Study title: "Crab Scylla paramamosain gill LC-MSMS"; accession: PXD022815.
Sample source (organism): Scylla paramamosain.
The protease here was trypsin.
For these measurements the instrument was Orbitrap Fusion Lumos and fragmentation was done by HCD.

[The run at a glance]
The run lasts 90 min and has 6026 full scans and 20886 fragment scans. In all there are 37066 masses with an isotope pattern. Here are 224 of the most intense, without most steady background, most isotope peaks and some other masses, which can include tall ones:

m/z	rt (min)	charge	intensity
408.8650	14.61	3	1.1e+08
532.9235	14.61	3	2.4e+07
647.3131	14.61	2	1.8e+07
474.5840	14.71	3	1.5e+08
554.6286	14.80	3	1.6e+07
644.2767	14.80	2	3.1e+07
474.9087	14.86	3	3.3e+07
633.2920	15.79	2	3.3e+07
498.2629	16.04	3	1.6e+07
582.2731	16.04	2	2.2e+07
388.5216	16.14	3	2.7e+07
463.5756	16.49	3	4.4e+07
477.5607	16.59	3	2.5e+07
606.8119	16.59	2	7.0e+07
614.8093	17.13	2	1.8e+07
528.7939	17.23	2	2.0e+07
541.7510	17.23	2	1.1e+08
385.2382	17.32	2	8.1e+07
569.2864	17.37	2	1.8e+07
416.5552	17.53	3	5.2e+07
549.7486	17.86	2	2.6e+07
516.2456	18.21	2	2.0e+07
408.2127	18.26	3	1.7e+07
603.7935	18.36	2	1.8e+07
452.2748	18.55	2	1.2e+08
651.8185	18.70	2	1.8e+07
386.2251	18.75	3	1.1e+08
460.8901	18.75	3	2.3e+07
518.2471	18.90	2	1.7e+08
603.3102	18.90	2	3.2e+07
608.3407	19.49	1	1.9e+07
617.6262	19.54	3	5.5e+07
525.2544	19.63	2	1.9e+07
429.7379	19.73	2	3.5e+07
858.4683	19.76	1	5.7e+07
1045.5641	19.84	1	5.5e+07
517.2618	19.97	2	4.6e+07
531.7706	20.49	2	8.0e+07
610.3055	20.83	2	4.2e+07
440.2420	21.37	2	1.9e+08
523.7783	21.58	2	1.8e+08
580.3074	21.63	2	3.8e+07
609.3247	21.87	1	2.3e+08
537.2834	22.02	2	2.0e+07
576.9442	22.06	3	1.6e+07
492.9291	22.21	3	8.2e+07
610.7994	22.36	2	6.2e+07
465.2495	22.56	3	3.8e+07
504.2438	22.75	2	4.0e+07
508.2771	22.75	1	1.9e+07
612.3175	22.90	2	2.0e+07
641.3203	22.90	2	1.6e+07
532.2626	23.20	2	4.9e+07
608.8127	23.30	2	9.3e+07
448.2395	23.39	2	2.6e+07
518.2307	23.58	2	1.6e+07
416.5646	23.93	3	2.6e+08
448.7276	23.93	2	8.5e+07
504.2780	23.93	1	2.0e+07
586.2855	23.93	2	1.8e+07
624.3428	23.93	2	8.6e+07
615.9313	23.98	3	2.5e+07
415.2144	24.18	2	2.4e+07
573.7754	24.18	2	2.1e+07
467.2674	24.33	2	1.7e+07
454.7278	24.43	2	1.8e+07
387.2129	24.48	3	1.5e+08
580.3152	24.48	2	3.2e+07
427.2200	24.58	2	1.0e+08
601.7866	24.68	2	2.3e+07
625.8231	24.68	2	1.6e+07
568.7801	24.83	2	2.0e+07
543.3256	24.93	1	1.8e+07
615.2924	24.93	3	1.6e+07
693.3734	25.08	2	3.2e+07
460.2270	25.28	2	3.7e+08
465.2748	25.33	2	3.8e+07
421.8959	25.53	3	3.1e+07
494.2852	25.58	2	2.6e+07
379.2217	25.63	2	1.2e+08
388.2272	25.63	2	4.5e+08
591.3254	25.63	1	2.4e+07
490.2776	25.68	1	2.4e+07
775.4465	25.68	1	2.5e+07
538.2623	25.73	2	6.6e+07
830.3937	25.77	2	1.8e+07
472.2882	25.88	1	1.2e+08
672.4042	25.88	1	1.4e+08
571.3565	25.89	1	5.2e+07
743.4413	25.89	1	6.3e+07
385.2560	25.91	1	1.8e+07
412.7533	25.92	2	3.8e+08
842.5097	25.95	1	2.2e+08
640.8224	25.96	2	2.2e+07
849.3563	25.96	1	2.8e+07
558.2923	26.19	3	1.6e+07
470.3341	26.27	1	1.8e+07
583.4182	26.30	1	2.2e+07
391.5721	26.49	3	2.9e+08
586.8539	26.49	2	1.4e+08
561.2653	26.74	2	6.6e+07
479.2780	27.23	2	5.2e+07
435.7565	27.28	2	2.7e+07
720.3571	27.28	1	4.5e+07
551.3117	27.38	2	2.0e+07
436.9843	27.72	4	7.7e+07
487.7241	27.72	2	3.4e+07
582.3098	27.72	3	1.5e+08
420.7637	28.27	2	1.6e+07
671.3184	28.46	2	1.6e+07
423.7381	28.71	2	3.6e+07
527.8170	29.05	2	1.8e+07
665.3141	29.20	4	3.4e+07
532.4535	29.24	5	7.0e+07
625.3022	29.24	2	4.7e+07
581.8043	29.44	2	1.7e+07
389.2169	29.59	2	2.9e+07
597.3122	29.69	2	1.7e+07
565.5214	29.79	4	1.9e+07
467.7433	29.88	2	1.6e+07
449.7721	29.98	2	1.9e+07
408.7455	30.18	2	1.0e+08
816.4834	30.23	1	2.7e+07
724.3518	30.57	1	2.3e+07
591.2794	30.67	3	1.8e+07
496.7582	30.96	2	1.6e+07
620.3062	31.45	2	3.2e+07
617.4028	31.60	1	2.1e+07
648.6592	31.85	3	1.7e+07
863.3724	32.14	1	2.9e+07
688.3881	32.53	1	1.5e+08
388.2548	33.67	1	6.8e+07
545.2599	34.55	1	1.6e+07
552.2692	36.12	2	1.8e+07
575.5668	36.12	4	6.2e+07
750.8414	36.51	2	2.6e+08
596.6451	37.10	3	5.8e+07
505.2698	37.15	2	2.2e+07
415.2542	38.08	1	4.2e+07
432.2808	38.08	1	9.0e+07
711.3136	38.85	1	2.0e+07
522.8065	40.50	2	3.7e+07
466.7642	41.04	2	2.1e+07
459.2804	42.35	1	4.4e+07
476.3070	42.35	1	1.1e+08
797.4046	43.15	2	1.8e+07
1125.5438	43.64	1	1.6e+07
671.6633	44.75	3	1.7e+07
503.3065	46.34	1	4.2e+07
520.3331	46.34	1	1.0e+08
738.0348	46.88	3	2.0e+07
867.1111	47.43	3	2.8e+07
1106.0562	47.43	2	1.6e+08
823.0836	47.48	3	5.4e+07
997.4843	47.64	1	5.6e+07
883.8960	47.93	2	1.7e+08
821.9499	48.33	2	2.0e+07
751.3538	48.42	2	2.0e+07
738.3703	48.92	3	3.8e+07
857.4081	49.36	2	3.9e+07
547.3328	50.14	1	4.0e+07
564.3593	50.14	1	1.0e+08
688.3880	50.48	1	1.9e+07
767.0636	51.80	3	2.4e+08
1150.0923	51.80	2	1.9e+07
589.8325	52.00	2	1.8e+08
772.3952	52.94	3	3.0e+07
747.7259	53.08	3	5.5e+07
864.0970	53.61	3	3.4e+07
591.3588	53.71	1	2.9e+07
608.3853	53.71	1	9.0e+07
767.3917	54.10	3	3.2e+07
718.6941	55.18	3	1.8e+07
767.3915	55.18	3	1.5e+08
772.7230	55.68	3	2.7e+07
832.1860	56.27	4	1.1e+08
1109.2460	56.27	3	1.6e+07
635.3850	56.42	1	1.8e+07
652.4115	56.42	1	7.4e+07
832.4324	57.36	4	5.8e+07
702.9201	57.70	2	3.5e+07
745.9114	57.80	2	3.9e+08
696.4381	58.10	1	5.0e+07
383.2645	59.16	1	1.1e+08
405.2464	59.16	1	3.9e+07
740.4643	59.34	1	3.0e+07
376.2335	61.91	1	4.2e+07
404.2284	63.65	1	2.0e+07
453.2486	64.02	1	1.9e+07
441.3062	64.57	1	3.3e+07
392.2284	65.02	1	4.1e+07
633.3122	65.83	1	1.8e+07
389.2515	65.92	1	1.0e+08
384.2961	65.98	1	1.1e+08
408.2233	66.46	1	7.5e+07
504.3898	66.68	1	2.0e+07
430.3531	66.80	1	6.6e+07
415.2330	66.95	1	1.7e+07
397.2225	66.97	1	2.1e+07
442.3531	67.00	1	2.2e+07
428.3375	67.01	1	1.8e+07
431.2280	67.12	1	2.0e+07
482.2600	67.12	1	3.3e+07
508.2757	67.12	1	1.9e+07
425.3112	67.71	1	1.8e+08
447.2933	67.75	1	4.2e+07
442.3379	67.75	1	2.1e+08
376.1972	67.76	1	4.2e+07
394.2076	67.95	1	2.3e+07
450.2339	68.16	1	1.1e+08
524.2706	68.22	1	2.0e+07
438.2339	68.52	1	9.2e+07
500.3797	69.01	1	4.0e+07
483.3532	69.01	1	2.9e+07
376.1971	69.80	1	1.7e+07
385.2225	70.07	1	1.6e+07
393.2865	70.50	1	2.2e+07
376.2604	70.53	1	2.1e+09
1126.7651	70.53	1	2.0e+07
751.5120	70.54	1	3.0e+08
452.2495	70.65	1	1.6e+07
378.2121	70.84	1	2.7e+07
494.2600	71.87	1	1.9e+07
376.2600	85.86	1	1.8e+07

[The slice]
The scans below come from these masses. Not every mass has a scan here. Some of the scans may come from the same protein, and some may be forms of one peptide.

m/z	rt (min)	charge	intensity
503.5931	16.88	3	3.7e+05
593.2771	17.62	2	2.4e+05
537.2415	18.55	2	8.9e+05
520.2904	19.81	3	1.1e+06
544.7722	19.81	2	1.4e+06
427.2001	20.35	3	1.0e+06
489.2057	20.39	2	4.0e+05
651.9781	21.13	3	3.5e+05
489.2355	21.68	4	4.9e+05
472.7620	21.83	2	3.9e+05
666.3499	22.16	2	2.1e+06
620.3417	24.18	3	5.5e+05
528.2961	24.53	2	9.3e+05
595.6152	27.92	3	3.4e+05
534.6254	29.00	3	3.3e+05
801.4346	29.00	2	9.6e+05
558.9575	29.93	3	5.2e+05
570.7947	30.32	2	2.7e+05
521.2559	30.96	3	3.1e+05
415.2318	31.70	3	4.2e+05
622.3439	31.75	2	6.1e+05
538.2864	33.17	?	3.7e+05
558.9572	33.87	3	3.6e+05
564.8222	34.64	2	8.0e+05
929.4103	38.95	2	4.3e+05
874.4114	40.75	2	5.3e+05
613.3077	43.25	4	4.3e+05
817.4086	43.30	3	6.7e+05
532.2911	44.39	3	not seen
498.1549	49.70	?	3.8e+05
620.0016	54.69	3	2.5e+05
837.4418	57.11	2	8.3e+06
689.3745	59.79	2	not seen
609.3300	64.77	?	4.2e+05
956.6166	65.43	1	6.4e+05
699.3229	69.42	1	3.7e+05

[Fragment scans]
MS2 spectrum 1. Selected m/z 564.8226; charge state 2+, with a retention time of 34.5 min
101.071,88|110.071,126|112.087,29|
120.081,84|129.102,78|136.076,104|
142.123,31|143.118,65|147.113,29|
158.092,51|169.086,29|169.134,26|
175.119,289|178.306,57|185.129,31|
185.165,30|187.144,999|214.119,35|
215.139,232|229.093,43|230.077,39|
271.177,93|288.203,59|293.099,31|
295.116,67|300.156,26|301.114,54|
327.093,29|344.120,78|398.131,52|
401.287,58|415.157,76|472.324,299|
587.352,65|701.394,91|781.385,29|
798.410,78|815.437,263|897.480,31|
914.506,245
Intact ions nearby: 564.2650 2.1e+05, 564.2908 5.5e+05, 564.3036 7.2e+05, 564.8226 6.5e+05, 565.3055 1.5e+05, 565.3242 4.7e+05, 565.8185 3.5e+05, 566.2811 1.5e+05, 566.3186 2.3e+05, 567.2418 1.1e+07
Marked peaks: y1 +R 175.119, y2 +L 288.203, y3 +L 401.287, y4 +A 472.324, y5 +D 587.352, y6 +N 701.394, y7 +N 815.437, y8 +V 914.506, b2 +TL 215.139, y1-17 158.092, y2-17 271.177, y7-17 798.410, y8-17 897.480, a2 187.144, int(AL) 185.129, int(VN) 214.119, int(NN) 229.093, int(ND) 230.077, int(DAL) 300.156, int(NDA) 301.114, int(NND) 344.120, int(NNDA) 415.157, R-17 immonium 112.087
Proposed peptides:
1. TLVNNDALLR	99%

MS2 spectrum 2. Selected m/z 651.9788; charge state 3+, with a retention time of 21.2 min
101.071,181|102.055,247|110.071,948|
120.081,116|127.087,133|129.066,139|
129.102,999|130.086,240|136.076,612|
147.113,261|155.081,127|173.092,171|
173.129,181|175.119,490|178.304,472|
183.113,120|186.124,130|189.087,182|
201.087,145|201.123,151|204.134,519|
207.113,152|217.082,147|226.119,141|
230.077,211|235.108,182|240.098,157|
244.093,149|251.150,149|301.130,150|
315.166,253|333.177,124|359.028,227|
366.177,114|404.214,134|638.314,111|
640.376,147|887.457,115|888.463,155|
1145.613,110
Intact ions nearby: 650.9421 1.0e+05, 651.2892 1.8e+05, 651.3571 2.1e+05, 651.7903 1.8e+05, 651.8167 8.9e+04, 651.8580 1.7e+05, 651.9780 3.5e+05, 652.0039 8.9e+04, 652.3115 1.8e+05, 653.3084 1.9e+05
Marked peaks: y1 +K 147.113, y2 +G 204.134, y3 +E 333.177, y4 +A 404.214, y6 +AY 638.314, b2 +IS 201.123, y1-18 129.102, y1-17 130.086, y2-18 186.124, y3-18 315.166, b2-18 183.113, a2 173.129, int(DLH) 366.177, Q immonium 101.071, E immonium 102.055, H immonium 110.071, Y immonium 136.076
Proposed peptides:
1. ISEQDSKDLHYAYAEGK	90%

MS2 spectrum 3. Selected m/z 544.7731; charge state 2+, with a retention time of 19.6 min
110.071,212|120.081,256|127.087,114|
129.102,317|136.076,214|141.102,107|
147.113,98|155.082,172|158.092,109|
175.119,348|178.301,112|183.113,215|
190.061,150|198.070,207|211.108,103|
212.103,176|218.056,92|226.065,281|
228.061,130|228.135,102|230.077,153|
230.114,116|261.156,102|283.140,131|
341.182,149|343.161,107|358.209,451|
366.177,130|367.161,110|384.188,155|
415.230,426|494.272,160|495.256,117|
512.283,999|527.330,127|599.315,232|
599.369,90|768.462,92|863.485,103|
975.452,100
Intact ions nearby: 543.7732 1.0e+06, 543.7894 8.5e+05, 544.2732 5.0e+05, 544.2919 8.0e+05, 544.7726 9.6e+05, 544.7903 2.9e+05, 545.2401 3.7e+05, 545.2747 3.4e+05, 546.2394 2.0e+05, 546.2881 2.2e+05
Marked peaks: y1 +K 147.113, y2 +N 261.156, y3 +P 358.209, y4 +G 415.230, y5 +P 512.283, y6 +S 599.315, y9 +NDF 975.452, b2 +IN 228.135, b3 +D 343.161, y1-18 129.102, y3-17 341.182, y5-17 495.256, b2-17 211.108, int(PG-28) 127.087, int(PG) 155.082, int(PN) 212.103, int(ND) 230.077, int(PGPN) 366.177, F immonium 120.081
Proposed peptides:
1. INDFSPGPNK	99%

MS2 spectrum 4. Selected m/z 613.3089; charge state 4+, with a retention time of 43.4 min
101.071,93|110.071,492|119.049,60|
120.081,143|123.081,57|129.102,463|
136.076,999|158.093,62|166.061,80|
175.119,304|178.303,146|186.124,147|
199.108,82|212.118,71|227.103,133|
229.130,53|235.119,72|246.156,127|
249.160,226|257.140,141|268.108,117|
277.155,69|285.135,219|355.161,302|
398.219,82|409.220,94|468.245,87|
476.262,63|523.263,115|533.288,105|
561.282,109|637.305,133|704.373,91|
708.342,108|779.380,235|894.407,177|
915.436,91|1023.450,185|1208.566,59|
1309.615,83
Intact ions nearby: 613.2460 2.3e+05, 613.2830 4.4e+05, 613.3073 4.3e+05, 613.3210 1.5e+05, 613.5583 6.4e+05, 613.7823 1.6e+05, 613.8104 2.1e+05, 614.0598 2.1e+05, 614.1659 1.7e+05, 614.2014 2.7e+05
Marked peaks: y1 +R 175.119, y2 +A 246.156, y3 +Y 409.220, y4 +N 523.263, y5 +N 637.305, y6 +A 708.342, y7 +A 779.380, y8 +D 894.407, y9 +E 1023.450, y11 +GK 1208.566, y12 +T 1309.615, b2 +YL 277.155, b4 +FH 561.282, b7 +PEQ 915.436, y1-17 158.093, y2-17 229.130, a2 249.160, a4 533.288, int(GK) 186.124, int(PE-28) 199.108, int(PE) 227.103, int(HP) 235.119, int(FH-28) 257.140, int(FH) 285.135, int(PEQ) 355.161, int(LFH) 398.219, int(PEQL) 468.245, Q immonium 101.071, H immonium 110.071, F immonium 120.081, Y immonium 136.076
Proposed peptides:
1. YLFHPEQLITGKEDAANNYAR	99%

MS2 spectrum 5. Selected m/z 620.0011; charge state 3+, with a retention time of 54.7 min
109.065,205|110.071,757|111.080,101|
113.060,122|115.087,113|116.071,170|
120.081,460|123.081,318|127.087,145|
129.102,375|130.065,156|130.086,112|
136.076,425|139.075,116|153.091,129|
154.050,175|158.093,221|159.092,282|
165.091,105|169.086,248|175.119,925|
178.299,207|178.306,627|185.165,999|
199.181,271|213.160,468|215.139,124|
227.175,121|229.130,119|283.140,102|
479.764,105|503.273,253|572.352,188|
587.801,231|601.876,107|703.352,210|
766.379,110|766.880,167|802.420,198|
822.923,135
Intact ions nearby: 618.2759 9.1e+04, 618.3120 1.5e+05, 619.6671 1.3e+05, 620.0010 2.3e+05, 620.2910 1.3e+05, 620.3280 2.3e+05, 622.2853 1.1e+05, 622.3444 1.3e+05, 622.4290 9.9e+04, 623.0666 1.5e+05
Marked peaks: y1 +R 175.119, y4 +WAA 503.273, y6 +AE 703.352, y7 +V 802.420, y8^2 +R 479.764, y10^2 +SE 587.801, y13^2 +LED 766.379, y14^2 +I 822.923, b2 +LV 213.160, y1-17 158.093, y2-17 229.130, a2 185.165, int(IL-28) 199.181, int(IL) 227.175, W immonium 159.092, y13^2 isotope 766.880
Proposed peptides:
1. LVILEDSERVAEWAAR selected as M+1	99%

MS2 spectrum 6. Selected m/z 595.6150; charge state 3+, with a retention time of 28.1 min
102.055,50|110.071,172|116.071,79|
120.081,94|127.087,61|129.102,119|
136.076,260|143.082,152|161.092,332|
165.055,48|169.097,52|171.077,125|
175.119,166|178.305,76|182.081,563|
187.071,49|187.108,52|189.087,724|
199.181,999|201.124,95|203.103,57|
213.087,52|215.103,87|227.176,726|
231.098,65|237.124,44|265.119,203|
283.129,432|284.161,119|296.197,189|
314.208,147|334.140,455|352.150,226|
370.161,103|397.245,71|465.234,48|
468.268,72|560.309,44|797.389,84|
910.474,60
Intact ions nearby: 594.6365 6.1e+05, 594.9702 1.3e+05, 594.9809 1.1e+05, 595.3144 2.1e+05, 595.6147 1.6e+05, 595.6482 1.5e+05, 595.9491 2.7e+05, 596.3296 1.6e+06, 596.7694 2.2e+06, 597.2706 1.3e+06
Marked peaks: y1 +R 175.119, y4 +HGV 468.268, y7 +AEE 797.389, y8 +L 910.474, b2 +VD 215.103, a2 187.108, E immonium 102.055, H immonium 110.071
Proposed peptides:
1. VDATEETELAEEHGVR	90%

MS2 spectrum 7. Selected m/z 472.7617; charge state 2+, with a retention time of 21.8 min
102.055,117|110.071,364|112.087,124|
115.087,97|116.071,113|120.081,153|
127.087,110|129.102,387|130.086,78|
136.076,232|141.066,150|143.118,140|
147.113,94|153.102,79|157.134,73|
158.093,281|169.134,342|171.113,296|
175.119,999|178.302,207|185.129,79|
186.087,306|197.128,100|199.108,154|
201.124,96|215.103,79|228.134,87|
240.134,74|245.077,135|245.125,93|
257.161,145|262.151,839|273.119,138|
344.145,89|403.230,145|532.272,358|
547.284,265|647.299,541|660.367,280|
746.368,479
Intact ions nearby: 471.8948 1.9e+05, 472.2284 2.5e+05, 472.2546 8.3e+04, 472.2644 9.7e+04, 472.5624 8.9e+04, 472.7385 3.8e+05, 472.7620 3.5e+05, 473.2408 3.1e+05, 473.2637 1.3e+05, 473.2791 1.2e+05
Marked peaks: y1 +R 175.119, y2 +S 262.151, y5 +AVD 547.284, y6 +L 660.367, b3 +GGA 186.087, y2-17 245.125, a3 158.093, int(GAV) 228.134, R-17 immonium 112.087
Proposed peptides:
1. GGAVLAVDSR	99%

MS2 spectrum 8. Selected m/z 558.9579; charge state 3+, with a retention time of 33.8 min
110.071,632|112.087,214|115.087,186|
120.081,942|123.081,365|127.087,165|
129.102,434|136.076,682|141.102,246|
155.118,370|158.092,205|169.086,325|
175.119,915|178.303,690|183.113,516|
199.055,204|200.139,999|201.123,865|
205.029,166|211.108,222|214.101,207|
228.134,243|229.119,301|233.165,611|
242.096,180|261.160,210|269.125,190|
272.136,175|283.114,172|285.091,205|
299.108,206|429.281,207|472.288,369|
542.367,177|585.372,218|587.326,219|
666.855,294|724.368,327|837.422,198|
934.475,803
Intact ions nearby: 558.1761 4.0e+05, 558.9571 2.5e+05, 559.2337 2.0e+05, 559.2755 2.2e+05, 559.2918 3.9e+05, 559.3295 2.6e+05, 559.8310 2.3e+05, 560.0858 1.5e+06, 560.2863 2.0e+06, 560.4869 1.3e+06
Marked peaks: y1 +R 175.119, y5 587.326, y7 +SY 837.422, y8 +P 934.475, y11^2 +IER 666.855, y12^2 +D 724.368, b2 +NL 228.134, y1-17 158.092, y2-17 272.136, b2-17 211.108, a2 200.139, R-17 immonium 112.087, Y immonium 136.076
Proposed peptides:
1. NLDIERPSYANLNR	90%

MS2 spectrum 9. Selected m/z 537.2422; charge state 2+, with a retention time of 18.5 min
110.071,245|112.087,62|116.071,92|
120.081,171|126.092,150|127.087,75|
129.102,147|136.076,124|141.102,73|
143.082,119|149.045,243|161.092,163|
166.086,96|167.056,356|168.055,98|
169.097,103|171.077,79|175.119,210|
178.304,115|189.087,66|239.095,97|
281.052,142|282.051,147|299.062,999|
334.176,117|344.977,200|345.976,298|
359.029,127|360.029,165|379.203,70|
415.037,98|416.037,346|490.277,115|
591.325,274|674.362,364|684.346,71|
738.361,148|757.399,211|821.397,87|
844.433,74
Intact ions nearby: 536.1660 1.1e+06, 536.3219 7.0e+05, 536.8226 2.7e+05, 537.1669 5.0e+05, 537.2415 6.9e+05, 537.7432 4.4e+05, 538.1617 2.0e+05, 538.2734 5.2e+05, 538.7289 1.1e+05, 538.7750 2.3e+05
Marked peaks: y1 +F 166.086, y3 +PA 334.176, y4 +R 490.277, y5 +T 591.325, y6 +M[Oxidation] 738.361, b2 +TS 189.087, y6-64 674.362, y7-64 821.397, b2-18 171.077, a2 161.092, R-17 immonium 112.087, F immonium 120.081
Proposed peptides:
1. TSM[Oxidation]M[Oxidation]TRPAF	99%

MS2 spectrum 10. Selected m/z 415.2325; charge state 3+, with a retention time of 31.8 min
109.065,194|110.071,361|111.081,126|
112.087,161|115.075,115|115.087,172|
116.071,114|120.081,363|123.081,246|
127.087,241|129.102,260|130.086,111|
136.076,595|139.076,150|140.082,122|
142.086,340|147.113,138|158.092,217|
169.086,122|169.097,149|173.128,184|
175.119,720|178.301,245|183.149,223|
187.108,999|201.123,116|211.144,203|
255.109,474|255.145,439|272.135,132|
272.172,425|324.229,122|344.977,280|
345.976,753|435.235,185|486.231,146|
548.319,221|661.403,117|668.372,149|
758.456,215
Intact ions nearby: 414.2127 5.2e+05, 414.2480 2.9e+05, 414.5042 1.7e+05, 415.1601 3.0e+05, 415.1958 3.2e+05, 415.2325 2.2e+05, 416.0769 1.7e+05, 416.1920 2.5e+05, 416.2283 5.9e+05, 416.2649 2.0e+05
Marked peaks: y1 +R 175.119, y2 +P 272.172, y3 +Y 435.235, y4 +L 548.319, y5 +L 661.403, y6 +P 758.456, b4 486.231, y1-17 158.092, y2-17 255.145, a2 187.108, int(PL-28) 183.149, int(PL) 211.144, int(DR) 272.135, int(PLL) 324.229, R-17 immonium 112.087, Y immonium 136.076
Proposed peptides:
1. DVDRPLLYPR	99%

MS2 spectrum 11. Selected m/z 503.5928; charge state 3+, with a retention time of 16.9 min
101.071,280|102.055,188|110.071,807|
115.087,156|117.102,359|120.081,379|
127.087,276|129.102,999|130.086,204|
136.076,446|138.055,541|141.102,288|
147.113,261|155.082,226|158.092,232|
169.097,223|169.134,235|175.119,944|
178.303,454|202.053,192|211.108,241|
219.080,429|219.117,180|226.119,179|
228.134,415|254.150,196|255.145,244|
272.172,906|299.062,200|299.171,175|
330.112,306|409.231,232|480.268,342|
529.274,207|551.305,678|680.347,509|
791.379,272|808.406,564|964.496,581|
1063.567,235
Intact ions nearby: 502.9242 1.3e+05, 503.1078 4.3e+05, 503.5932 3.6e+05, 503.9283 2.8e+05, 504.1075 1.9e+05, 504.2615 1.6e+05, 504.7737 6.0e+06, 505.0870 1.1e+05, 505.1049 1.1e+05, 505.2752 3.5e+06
Marked peaks: y1 +R 175.119, y2 +P 272.172, y3 +H 409.231, y4 +A 480.268, y5 +A 551.305, y6 +E 680.347, y7 +Q 808.406, y9 +GV 964.496, y10 +V 1063.567, b2 +VQ 228.134, b3 +A 299.171, y1-17 158.092, y2-17 255.145, y7-17 791.379, b2-17 211.108, int(AM[Oxidation]) 219.080, Q immonium 101.071, E immonium 102.055, H immonium 110.071
Proposed peptides:
1. VQAM[Oxidation]VGVQEAAHPR	99%

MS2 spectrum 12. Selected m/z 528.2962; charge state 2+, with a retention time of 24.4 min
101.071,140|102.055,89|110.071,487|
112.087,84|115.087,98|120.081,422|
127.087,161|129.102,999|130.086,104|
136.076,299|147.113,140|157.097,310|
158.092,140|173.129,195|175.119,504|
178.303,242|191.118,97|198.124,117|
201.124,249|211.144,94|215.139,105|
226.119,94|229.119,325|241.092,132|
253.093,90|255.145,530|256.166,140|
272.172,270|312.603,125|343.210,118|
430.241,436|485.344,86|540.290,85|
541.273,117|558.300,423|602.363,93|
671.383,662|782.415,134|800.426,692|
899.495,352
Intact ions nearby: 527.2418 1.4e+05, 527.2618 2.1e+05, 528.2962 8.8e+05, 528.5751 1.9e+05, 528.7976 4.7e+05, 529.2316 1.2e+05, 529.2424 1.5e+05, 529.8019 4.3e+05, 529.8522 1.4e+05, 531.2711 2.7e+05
Marked peaks: y1 +R 175.119, y2 +P 272.172, y3 +A 343.210, y4 +S 430.241, y5 +Q 558.300, y6 +L 671.383, y7 +E 800.426, y8 +V 899.495, b2 +GV 157.097, b3 +V 256.166, y1-17 158.092, y2-17 255.145, y5-18 540.290, y5-17 541.273, y7-18 782.415, a2 129.102, int(VE-28) 201.124, int(VE) 229.119, Q immonium 101.071, E immonium 102.055, R-17 immonium 112.087
Proposed peptides:
1. GVVELQSAPR	99%

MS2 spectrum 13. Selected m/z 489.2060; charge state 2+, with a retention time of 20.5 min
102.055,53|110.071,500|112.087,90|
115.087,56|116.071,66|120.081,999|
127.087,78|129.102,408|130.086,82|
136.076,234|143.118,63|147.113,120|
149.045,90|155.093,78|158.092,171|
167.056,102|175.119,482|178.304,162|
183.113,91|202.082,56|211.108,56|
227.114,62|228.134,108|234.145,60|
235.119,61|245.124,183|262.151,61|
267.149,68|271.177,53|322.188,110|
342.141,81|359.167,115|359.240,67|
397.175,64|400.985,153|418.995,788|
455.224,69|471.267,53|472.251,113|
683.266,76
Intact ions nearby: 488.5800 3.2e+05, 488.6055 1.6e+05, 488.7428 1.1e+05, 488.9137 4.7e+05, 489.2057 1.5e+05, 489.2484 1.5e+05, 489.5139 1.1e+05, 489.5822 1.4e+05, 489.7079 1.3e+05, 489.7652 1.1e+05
Marked peaks: y1 +K 147.113, y2 +S 234.145, y3 +M[Dioxidation] 397.175, y6 +GND 683.266, y6^2 342.141, y1-18 129.102, y1-17 130.086, a2 267.149, F immonium 120.081
Proposed peptides:
1. FFGNDM[Dioxidation]SK	70%

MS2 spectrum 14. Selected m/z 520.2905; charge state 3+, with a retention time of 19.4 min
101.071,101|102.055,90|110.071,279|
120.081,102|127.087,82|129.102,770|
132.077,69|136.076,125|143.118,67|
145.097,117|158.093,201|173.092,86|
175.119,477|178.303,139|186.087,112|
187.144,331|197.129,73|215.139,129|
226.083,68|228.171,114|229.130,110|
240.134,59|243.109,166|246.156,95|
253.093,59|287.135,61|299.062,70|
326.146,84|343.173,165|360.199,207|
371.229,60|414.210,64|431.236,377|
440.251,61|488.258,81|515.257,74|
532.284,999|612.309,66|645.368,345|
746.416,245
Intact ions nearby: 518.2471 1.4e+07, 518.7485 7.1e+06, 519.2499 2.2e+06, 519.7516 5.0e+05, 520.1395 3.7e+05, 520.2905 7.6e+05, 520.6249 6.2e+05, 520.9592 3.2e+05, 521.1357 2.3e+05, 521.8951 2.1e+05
Marked peaks: y1 +R 175.119, y2 +A 246.156, y3 +N 360.199, y4 +A 431.236, y5 +T 532.284, y6 +I 645.368, y7 +T 746.416, b2 +VK 228.171, y1-17 158.093, y2-17 229.130, y3-17 343.173, y4-17 414.210, y5-17 515.257, int(TA-28) 145.097, int(TA) 173.092, int(AN) 186.087, int(TL-28) 187.144, int(TL-18) 197.129, int(TL) 215.139, int(NQ) 243.109, int(TAN) 287.135, Q immonium 101.071, E immonium 102.055
Proposed peptides:
1. VKTLNQETITANAR	98%

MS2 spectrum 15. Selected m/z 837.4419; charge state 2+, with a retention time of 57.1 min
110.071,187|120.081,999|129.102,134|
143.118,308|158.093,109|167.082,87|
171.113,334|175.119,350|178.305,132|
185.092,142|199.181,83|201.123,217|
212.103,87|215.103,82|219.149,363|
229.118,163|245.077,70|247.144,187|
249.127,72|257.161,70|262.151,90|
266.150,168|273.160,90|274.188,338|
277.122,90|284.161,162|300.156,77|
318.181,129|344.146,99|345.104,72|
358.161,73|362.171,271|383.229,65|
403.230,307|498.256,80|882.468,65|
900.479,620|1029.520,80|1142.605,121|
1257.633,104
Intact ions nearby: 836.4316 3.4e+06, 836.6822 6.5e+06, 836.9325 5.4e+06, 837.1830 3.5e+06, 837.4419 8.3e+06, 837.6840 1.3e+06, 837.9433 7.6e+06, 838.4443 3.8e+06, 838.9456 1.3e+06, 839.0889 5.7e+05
Marked peaks: y1 +R 175.119, y2 +V 274.188, y3 +E 403.230, y8 900.479, y9 +E 1029.520, y10 +L 1142.605, y11 +D 1257.633, b2 +AV 171.113, b3 +F 318.181, y1-17 158.093, y2-17 257.161, y8-18 882.468, a2 143.118, int(PS-18) 167.082, int(PS) 185.092, int(DL-28) 201.123, int(VD) 215.103, int(VF-28) 219.149, int(DL) 229.118, int(DE) 245.077, int(VF) 247.144, int(PSV-18) 266.150, int(PSV) 284.161, int(VDE) 344.146, int(DLE) 358.161, int(FVD) 362.171, int(PSVV) 383.229, int(PSVVD) 498.256, F immonium 120.081
Proposed peptides:
1. AVFVDLEPSVVDEVR	99%

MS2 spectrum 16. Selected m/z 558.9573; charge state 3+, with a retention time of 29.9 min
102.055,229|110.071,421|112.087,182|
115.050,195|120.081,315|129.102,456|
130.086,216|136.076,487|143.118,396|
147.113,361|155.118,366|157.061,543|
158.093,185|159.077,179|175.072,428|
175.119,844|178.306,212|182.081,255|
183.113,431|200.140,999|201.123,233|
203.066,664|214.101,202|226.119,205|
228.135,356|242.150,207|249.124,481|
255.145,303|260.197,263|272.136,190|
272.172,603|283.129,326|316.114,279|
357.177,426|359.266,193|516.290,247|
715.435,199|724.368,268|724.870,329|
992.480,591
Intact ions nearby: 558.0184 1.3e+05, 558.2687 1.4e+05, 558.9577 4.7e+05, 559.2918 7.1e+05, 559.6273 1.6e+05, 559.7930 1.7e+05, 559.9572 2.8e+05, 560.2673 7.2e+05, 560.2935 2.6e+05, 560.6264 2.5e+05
Marked peaks: y1 +R 175.119, y4 +NLN 516.290, y8 992.480, y12^2 724.368, b2 +NL 228.135, y1-17 158.093, y2-17 272.136, a2 200.140, int(ENL) 357.177, E immonium 102.055, R-17 immonium 112.087, Y immonium 136.076, y12^2 isotope 724.870
Proposed peptides:
1. NLGIERPSYENLNR	80%
2. NLDIERPSYANLNR	10%
Different peptides fit this precursor.

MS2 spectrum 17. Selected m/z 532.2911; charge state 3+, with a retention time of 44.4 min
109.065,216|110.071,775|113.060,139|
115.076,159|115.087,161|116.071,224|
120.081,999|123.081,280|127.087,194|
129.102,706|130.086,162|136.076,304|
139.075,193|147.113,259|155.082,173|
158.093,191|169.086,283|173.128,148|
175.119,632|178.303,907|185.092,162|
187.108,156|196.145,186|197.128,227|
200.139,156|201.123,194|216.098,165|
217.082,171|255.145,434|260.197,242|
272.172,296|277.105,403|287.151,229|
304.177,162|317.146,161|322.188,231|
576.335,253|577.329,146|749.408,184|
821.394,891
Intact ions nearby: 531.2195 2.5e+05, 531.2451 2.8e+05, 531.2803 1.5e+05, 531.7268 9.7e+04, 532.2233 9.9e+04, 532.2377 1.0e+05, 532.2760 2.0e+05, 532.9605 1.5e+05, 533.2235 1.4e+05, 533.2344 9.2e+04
Marked peaks: y1 +K 147.113, y2 +L 260.197, y5 +TSQ 576.335, b2 +FR 304.177, b7 821.394, y1-18 129.102, y1-17 130.086, b2-17 287.151, int(TSQ) 317.146, F immonium 120.081
Proposed peptides:
1. FRGPFTDVVTSQLK	90%

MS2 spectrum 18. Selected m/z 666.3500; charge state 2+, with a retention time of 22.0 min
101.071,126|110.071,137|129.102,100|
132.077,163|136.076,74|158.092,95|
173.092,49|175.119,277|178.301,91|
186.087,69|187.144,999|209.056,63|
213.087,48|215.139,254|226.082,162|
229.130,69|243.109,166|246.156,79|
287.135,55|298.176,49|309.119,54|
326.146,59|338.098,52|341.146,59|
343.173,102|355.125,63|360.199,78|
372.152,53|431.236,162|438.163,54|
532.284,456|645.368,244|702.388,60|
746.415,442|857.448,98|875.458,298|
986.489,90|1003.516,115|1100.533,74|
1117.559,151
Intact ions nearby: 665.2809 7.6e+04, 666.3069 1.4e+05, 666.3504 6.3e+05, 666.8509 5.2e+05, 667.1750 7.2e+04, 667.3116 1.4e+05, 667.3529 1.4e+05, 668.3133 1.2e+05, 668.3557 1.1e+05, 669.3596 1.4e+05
Against scan 14, the neutral mass is about 227.16 Da lighter. The peaks in common include that scan's y1, y2, y3, y4, y5, y6 and y7.
Marked peaks: y1 +R 175.119, y2 +A 246.156, y3 +N 360.199, y4 +A 431.236, y5 +T 532.284, y6 +I 645.368, y7 +T 746.415, y8 +E 875.458, y9 +Q 1003.516, y10 +N 1117.559, b2 +TL 215.139, y1-17 158.092, y2-17 229.130, y3-17 343.173, y8-18 857.448, y9-17 986.489, y10-17 1100.533, a2 187.144, int(TA) 173.092, int(AN) 186.087, int(NQ) 243.109, int(TAN) 287.135, int(NQE) 372.152, Q immonium 101.071
Proposed peptides:
1. TLNQETITANAR	99%

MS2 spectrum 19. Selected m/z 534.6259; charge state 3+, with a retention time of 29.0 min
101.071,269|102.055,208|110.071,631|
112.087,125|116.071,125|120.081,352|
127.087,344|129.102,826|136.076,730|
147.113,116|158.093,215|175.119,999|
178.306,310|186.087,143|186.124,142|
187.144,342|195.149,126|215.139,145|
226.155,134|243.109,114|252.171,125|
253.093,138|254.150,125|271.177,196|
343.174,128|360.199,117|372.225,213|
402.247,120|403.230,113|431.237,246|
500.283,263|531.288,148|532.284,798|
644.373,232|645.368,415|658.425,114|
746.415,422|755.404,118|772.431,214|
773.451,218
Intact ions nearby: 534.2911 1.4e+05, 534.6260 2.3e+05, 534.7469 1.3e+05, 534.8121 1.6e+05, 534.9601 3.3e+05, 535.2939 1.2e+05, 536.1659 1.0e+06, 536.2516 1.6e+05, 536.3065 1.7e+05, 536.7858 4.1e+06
Compared with scan 14, this peptide measures about 43.01 Da heavier. The peaks in common include scan 14's y1, y3, y4, y5, y6 and y7. Moved by the same mass: that scan's b2 to 271.177.
Marked peaks: y1 +R 175.119, y3 +NA 360.199, y4 +A 431.237, y5 +T 532.284, y6 +I 645.368, y7 +T 746.415, b2 +VK[Carbamyl] 271.177, b3 +T 372.225, y1-17 158.093, y3-17 343.174, b2-17 254.150, b2-18^2 127.087, int(K[Carbamyl]TLN) 500.283, Q immonium 101.071, E immonium 102.055, R-17 immonium 112.087
Proposed peptides:
1. VK[Carbamyl]TLNQETITANAR	85%
2. [Carbamyl]-VKTLNQETITANAR	5%
Positional isomers that this scan does not fully resolve.

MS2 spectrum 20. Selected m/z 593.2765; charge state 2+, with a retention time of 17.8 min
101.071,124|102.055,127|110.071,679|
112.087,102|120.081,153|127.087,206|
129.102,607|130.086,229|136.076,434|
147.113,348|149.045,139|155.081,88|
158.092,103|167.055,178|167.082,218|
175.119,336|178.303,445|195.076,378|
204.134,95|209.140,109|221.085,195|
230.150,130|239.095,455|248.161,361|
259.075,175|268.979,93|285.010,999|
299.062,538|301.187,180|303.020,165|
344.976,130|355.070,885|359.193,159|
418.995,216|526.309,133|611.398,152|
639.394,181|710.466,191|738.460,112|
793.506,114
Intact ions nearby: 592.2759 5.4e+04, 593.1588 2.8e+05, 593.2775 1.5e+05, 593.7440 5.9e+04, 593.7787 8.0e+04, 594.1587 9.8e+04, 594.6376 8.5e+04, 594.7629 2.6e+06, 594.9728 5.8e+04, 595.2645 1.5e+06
Marked peaks: y1 +K 147.113, y2 +T 248.161, y1-18 129.102, y1-17 130.086, y2-18 230.150, y3-18 359.193, b2-17 259.075, a1 101.071, E immonium 102.055, Y immonium 136.076
Proposed peptides:
1. QM[Oxidation]EQYLETK	65%

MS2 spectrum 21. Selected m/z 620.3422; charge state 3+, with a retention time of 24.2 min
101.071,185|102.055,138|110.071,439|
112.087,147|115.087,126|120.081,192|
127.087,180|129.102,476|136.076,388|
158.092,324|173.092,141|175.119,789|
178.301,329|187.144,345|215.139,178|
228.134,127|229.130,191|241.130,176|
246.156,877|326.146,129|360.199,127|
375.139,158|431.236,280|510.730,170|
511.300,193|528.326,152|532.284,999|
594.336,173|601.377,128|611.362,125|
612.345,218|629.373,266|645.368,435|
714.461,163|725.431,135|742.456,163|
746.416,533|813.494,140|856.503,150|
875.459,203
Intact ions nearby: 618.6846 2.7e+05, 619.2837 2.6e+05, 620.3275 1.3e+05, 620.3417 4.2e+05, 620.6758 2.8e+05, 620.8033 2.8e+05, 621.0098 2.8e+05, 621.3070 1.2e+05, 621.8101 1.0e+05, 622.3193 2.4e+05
Against scan 19, this peptide measures about 257.15 Da heavier. Recurring here: that scan's y1, y3, y4, y5, y6 and y7. Shifted by that mass: that scan's b2 to 528.326 (b4 here), b3 to 629.373 (b5 here).
Marked peaks: y1 +R 175.119, y2 +A 246.156, y3 +N 360.199, y4 +A 431.236, y5 +T 532.284, y6 +I 645.368, y7 +T 746.416, y8 +E 875.459, b4 528.326, b5 +T 629.373, b6 +L 742.456, b7 +N 856.503, y1-17 158.092, y2-17 229.130, b2-17 241.130, b4-17 511.300, b5-18 611.362, b5-17 612.345, b6-17 725.431, a5 601.377, a6 714.461, int(TA) 173.092, int(TL-28) 187.144, int(TL) 215.139, int(LN) 228.134, Q immonium 101.071, E immonium 102.055, R-17 immonium 112.087
Proposed peptides:
1. TRVK[Carbamyl]TLNQETITANAR	80%
2. [Carbamyl]-TRVKTLNQETITANAR	10%
Positional isomers that this scan does not fully resolve.

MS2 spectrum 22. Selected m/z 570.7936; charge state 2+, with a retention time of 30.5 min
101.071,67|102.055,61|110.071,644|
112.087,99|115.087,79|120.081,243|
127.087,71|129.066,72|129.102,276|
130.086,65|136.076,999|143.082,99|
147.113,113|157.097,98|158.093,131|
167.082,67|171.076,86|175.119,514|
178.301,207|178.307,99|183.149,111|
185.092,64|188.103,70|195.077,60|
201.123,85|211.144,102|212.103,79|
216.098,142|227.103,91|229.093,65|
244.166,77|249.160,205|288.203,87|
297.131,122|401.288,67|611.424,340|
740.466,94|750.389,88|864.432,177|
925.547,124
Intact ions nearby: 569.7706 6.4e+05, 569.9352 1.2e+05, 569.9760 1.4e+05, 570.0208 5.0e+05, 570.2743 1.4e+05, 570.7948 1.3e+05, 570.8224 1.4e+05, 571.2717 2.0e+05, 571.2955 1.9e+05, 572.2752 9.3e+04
Marked peaks: y1 +R 175.119, y8 750.389, y9 +N 864.432, y1-17 158.093, a2 249.160, int(NGG) 229.093, R-17 immonium 112.087, F immonium 120.081, Y immonium 136.076
Proposed peptides:
1. YLNGGVASGFR	90%
Likely also present: NTGQEPIILR (2+, m/z 570.82): b2 216.098, y2 288.203, y3 401.288, y5 611.424, y6 740.466, y8 925.547

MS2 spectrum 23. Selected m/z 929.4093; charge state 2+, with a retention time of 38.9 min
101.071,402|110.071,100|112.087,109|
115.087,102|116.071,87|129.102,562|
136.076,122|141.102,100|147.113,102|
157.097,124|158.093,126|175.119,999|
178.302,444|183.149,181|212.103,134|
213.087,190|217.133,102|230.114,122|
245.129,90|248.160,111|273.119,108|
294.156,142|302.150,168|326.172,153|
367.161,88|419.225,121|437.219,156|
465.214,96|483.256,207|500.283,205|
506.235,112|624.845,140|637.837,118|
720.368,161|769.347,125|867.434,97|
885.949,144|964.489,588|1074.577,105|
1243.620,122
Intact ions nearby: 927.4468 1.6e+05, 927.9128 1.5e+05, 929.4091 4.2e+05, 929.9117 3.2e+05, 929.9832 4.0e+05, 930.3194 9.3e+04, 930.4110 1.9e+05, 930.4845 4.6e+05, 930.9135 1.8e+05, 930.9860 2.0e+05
Marked peaks: no ion series assigned
Proposed peptides: unidentified

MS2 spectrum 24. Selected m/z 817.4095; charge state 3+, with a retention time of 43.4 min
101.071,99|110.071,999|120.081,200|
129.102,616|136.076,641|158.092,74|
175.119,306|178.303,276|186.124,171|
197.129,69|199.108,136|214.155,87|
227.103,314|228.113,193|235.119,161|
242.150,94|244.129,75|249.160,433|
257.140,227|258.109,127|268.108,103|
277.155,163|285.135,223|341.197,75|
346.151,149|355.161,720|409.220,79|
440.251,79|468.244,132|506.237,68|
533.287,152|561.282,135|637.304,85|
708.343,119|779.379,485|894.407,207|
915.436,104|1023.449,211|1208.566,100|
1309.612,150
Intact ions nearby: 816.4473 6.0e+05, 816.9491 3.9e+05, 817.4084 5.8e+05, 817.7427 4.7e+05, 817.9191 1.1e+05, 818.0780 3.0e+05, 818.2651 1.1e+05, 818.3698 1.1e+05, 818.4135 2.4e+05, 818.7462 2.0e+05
The same neutral mass as scan 4, at another charge and at about the same time. Recurring here: scan 4's y3, y5, y6, y7, y8, y9, y11 and y12.
Marked peaks: y1 +R 175.119, y3 +YA 409.220, y5 +NN 637.304, y6 +A 708.343, y7 +A 779.379, y8 +D 894.407, y9 +E 1023.449, y11 +GK 1208.566, y12 +T 1309.612, b2 +YL 277.155, b4 +FH 561.282, b7 +PEQ 915.436, y1-17 158.092, y4-17 506.237, a2 249.160, a4 533.287, int(GK) 186.124, int(PE-28) 199.108, int(QL-28) 214.155, int(PE) 227.103, int(HP) 235.119, int(QL) 242.150, int(FH-28) 257.140, int(EQ) 258.109, int(FH) 285.135, int(PEQ) 355.161, int(PEQL) 468.244, Q immonium 101.071, H immonium 110.071, F immonium 120.081, Y immonium 136.076
Proposed peptides:
1. YLFHPEQLITGKEDAANNYAR	99%

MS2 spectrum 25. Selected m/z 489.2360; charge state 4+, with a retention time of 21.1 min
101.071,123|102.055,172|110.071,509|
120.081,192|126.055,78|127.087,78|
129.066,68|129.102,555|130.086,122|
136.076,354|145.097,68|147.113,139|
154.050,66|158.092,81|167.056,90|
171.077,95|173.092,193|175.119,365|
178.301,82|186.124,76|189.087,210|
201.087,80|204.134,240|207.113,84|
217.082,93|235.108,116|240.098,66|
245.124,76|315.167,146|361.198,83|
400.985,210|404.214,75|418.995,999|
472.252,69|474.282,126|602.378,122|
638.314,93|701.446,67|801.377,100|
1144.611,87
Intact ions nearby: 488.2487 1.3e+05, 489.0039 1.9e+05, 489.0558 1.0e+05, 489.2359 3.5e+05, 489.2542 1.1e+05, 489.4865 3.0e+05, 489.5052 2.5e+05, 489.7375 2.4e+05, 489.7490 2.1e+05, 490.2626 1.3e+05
Same neutral mass as scan 2, in a different charge state and at about the same time. The peaks in common include scan 2's y1, y2, y4 and y6.
Marked peaks: y1 +K 147.113, y2 +G 204.134, y4 +AE 404.214, y6 +AY 638.314, y7 +Y 801.377, y1-18 129.102, y1-17 130.086, y2-18 186.124, y3-18 315.167, Q immonium 101.071, E immonium 102.055, H immonium 110.071, Y immonium 136.076
Proposed peptides:
1. ISEQDSKDLHYAYAEGK	90%

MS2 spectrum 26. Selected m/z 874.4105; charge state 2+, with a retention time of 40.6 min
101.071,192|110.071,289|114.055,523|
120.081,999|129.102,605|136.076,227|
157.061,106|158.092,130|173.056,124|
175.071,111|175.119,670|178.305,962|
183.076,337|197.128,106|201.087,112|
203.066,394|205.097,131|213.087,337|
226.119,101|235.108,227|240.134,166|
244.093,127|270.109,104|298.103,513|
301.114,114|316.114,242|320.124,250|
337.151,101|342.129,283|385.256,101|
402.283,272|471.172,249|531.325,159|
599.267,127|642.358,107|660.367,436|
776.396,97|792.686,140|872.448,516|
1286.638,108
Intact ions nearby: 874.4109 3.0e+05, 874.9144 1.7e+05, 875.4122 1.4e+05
Marked peaks: y1 +R 175.119, y3 +KV 402.283, y4 +E 531.325, y5 +E 660.367, y7 +PD 872.448, b1 +[Acetyl]-A 114.055, b2 +S 201.087, b3 +D 316.114, y1-17 158.092, y3-17 385.256, y5-18 642.358, b2-18 183.076, b3-18 298.103, int(GD) 173.056, int(SD-28) 175.071, int(SD) 203.066, int(FG) 205.097, int(PD) 213.087, int(DQ) 244.093, int(GDQ) 301.114, int(DFG) 320.124, int(PDE) 342.129, int(PDEE) 471.172, int(PDEEK) 599.267, Q immonium 101.071, F immonium 120.081
Proposed peptides:
1. [Acetyl]-ASDFGDQLPDEEKVR	99%

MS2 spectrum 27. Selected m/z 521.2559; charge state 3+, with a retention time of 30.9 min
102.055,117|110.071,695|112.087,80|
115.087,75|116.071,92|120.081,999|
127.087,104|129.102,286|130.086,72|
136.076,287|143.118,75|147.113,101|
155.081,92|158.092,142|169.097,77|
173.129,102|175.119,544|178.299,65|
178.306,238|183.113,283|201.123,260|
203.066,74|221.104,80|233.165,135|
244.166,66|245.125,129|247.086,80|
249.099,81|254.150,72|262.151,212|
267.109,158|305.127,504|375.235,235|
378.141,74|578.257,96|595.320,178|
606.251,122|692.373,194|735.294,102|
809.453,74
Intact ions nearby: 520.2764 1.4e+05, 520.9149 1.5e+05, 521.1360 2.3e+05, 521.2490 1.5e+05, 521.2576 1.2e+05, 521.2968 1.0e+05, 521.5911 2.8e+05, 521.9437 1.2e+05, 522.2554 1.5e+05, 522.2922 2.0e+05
Marked peaks: y1 +R 175.119, y2 +S 262.151, y3 +L 375.235, y7 809.453, y1-17 158.092, y2-17 245.125, b5-18 606.251, b6-18 735.294, a1 102.055, a2 201.123, int(EH-18) 249.099, int(EH) 267.109, H immonium 110.071, R-17 immonium 112.087, F immonium 120.081
Proposed peptides:
1. EVEEHESSLFLSR	90%

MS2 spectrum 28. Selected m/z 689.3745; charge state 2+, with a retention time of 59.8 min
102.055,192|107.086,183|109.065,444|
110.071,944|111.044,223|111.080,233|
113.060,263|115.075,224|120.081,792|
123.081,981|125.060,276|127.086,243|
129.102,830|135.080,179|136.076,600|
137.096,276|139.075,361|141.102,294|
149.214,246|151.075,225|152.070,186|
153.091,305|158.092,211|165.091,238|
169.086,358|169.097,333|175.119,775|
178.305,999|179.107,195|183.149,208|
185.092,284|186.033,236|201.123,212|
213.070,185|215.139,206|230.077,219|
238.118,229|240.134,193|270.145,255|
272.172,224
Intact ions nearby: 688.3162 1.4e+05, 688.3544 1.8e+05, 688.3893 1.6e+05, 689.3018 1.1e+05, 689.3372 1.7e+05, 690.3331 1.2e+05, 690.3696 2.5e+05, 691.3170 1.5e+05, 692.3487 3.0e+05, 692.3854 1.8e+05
Marked peaks: no ion series assigned
Proposed peptides: none found

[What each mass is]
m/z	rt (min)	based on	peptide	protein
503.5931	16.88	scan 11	VQAM[Oxidation]VGVQEAAHPR	S1 motif domain-containing protein (A0AAW0UK70)
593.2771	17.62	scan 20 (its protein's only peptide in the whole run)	QM[Oxidation]EQYLETK (uncertain)	NAD(P)-binding domain-containing protein (A0AAW0TSE5), if the peptide is right (rests on one peptide)
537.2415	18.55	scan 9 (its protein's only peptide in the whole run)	TSM[Oxidation]M[Oxidation]TRPAF	Fibrinogen C-terminal domain-containing protein (A0AAW0SB94) (rests on one peptide)
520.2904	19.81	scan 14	VKTLNQETITANAR	Glucosamine-6-phosphate isomerase (A0AAW0TZY7)
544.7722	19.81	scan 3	INDFSPGPNK	Glucosamine-6-phosphate isomerase (A0AAW0TZY7)
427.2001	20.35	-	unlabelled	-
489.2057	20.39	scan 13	FFGNDM[Dioxidation]SK (uncertain)	Glucosamine-6-phosphate isomerase (A0AAW0TZY7), if the peptide is right
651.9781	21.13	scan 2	ISEQDSKDLHYAYAEGK	Proteasome subunit beta (A0AAW0TW87)
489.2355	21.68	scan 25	ISEQDSKDLHYAYAEGK	Proteasome subunit beta (A0AAW0TW87)
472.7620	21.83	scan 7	GGAVLAVDSR	Proteasome subunit beta (A0AAW0TW87)
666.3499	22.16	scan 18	TLNQETITANAR	Glucosamine-6-phosphate isomerase (A0AAW0TZY7)
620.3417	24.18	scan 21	TRVK[Carbamyl]TLNQETITANAR (site uncertain)	Glucosamine-6-phosphate isomerase (A0AAW0TZY7)
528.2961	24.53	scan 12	GVVELQSAPR	3-oxoacid CoA-transferase (A0AAW0SNW3)
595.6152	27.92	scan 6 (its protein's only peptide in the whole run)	VDATEETELAEEHGVR	Protein disulfide-isomerase (A0AAW0SPC2) (rests on one peptide)
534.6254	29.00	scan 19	VK[Carbamyl]TLNQETITANAR (site uncertain)	Glucosamine-6-phosphate isomerase (A0AAW0TZY7)
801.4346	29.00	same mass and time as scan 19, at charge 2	VK[Carbamyl]TLNQETITANAR (site uncertain)	Glucosamine-6-phosphate isomerase (A0AAW0TZY7)
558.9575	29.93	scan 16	NLGIERPSYENLNR (uncertain)	a variant or close relative of Tubulin alpha chain (A0AAW0TYU5), if the peptide is right
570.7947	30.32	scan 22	YLNGGVASGFR	Gelsolin-like domain-containing protein (A0AAW0SQM4)
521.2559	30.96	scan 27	EVEEHESSLFLSR	Gelsolin-like domain-containing protein (A0AAW0SQM4)
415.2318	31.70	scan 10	DVDRPLLYPR	Gelsolin-like domain-containing protein (A0AAW0SQM4)
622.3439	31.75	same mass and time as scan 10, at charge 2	DVDRPLLYPR	Gelsolin-like domain-containing protein (A0AAW0SQM4)
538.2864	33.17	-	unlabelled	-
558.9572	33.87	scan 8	NLDIERPSYANLNR	a variant or close relative of Tubulin alpha chain (A0AAW0TYU5)
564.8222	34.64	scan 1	TLVNNDALLR	F-actin-capping protein subunit alpha (A0AAW0V3D4)
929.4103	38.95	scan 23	unlabelled	-
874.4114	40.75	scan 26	[Acetyl]-ASDFGDQLPDEEKVR	F-actin-capping protein subunit alpha (A0AAW0V3D4)
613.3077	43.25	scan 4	YLFHPEQLITGKEDAANNYAR	Tubulin alpha chain (A0AAW0TYU5)
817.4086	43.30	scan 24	YLFHPEQLITGKEDAANNYAR	Tubulin alpha chain (A0AAW0TYU5)
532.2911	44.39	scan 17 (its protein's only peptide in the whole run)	FRGPFTDVVTSQLK	MSP domain-containing protein (A0AAW0T2V0) (rests on one peptide)
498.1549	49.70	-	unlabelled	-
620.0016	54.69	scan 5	LVILEDSERVAEWAAR selected as M+1	Glucosamine-6-phosphate isomerase (A0AAW0TZY7)
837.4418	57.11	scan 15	AVFVDLEPSVVDEVR	Tubulin alpha chain (A0AAW0TYU5)
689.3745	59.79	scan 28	unlabelled	-
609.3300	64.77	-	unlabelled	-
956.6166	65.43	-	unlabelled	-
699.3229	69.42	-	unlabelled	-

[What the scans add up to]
- Scans 1 and 26: 2 peptides of F-actin-capping protein subunit alpha (O3P69_001725, A0AAW0V3D4). These scans cover residues 2-16 and 39-48 of its 287 residues.
- Scans 2, 7 and 25: 2 peptides of Proteasome subunit beta (O3P69_017244, A0AAW0TW87). These scans cover residues 78-87 and 255-271 of its 275 residues.
- Scans 3, 5, 14, 18, 19 and 21: 5 peptides of Glucosamine-6-phosphate isomerase (O3P69_013389, A0AAW0TZY7). These scans cover residues 67-82, 88-97 and 221-236 of its 343 residues. Scan 13 may belong here too.
- Scans 4, 8, 15 and 24: 3 peptides of Tubulin alpha chain (O3P69_017423, A0AAW0TYU5) or of its close relatives. Scan 16 may belong here too.
- Scans 10, 22 and 27: 3 peptides of Gelsolin-like domain-containing protein (O3P69_013724, A0AAW0SQM4). These scans cover residues 93-105, 112-122 and 626-635 of its 790 residues.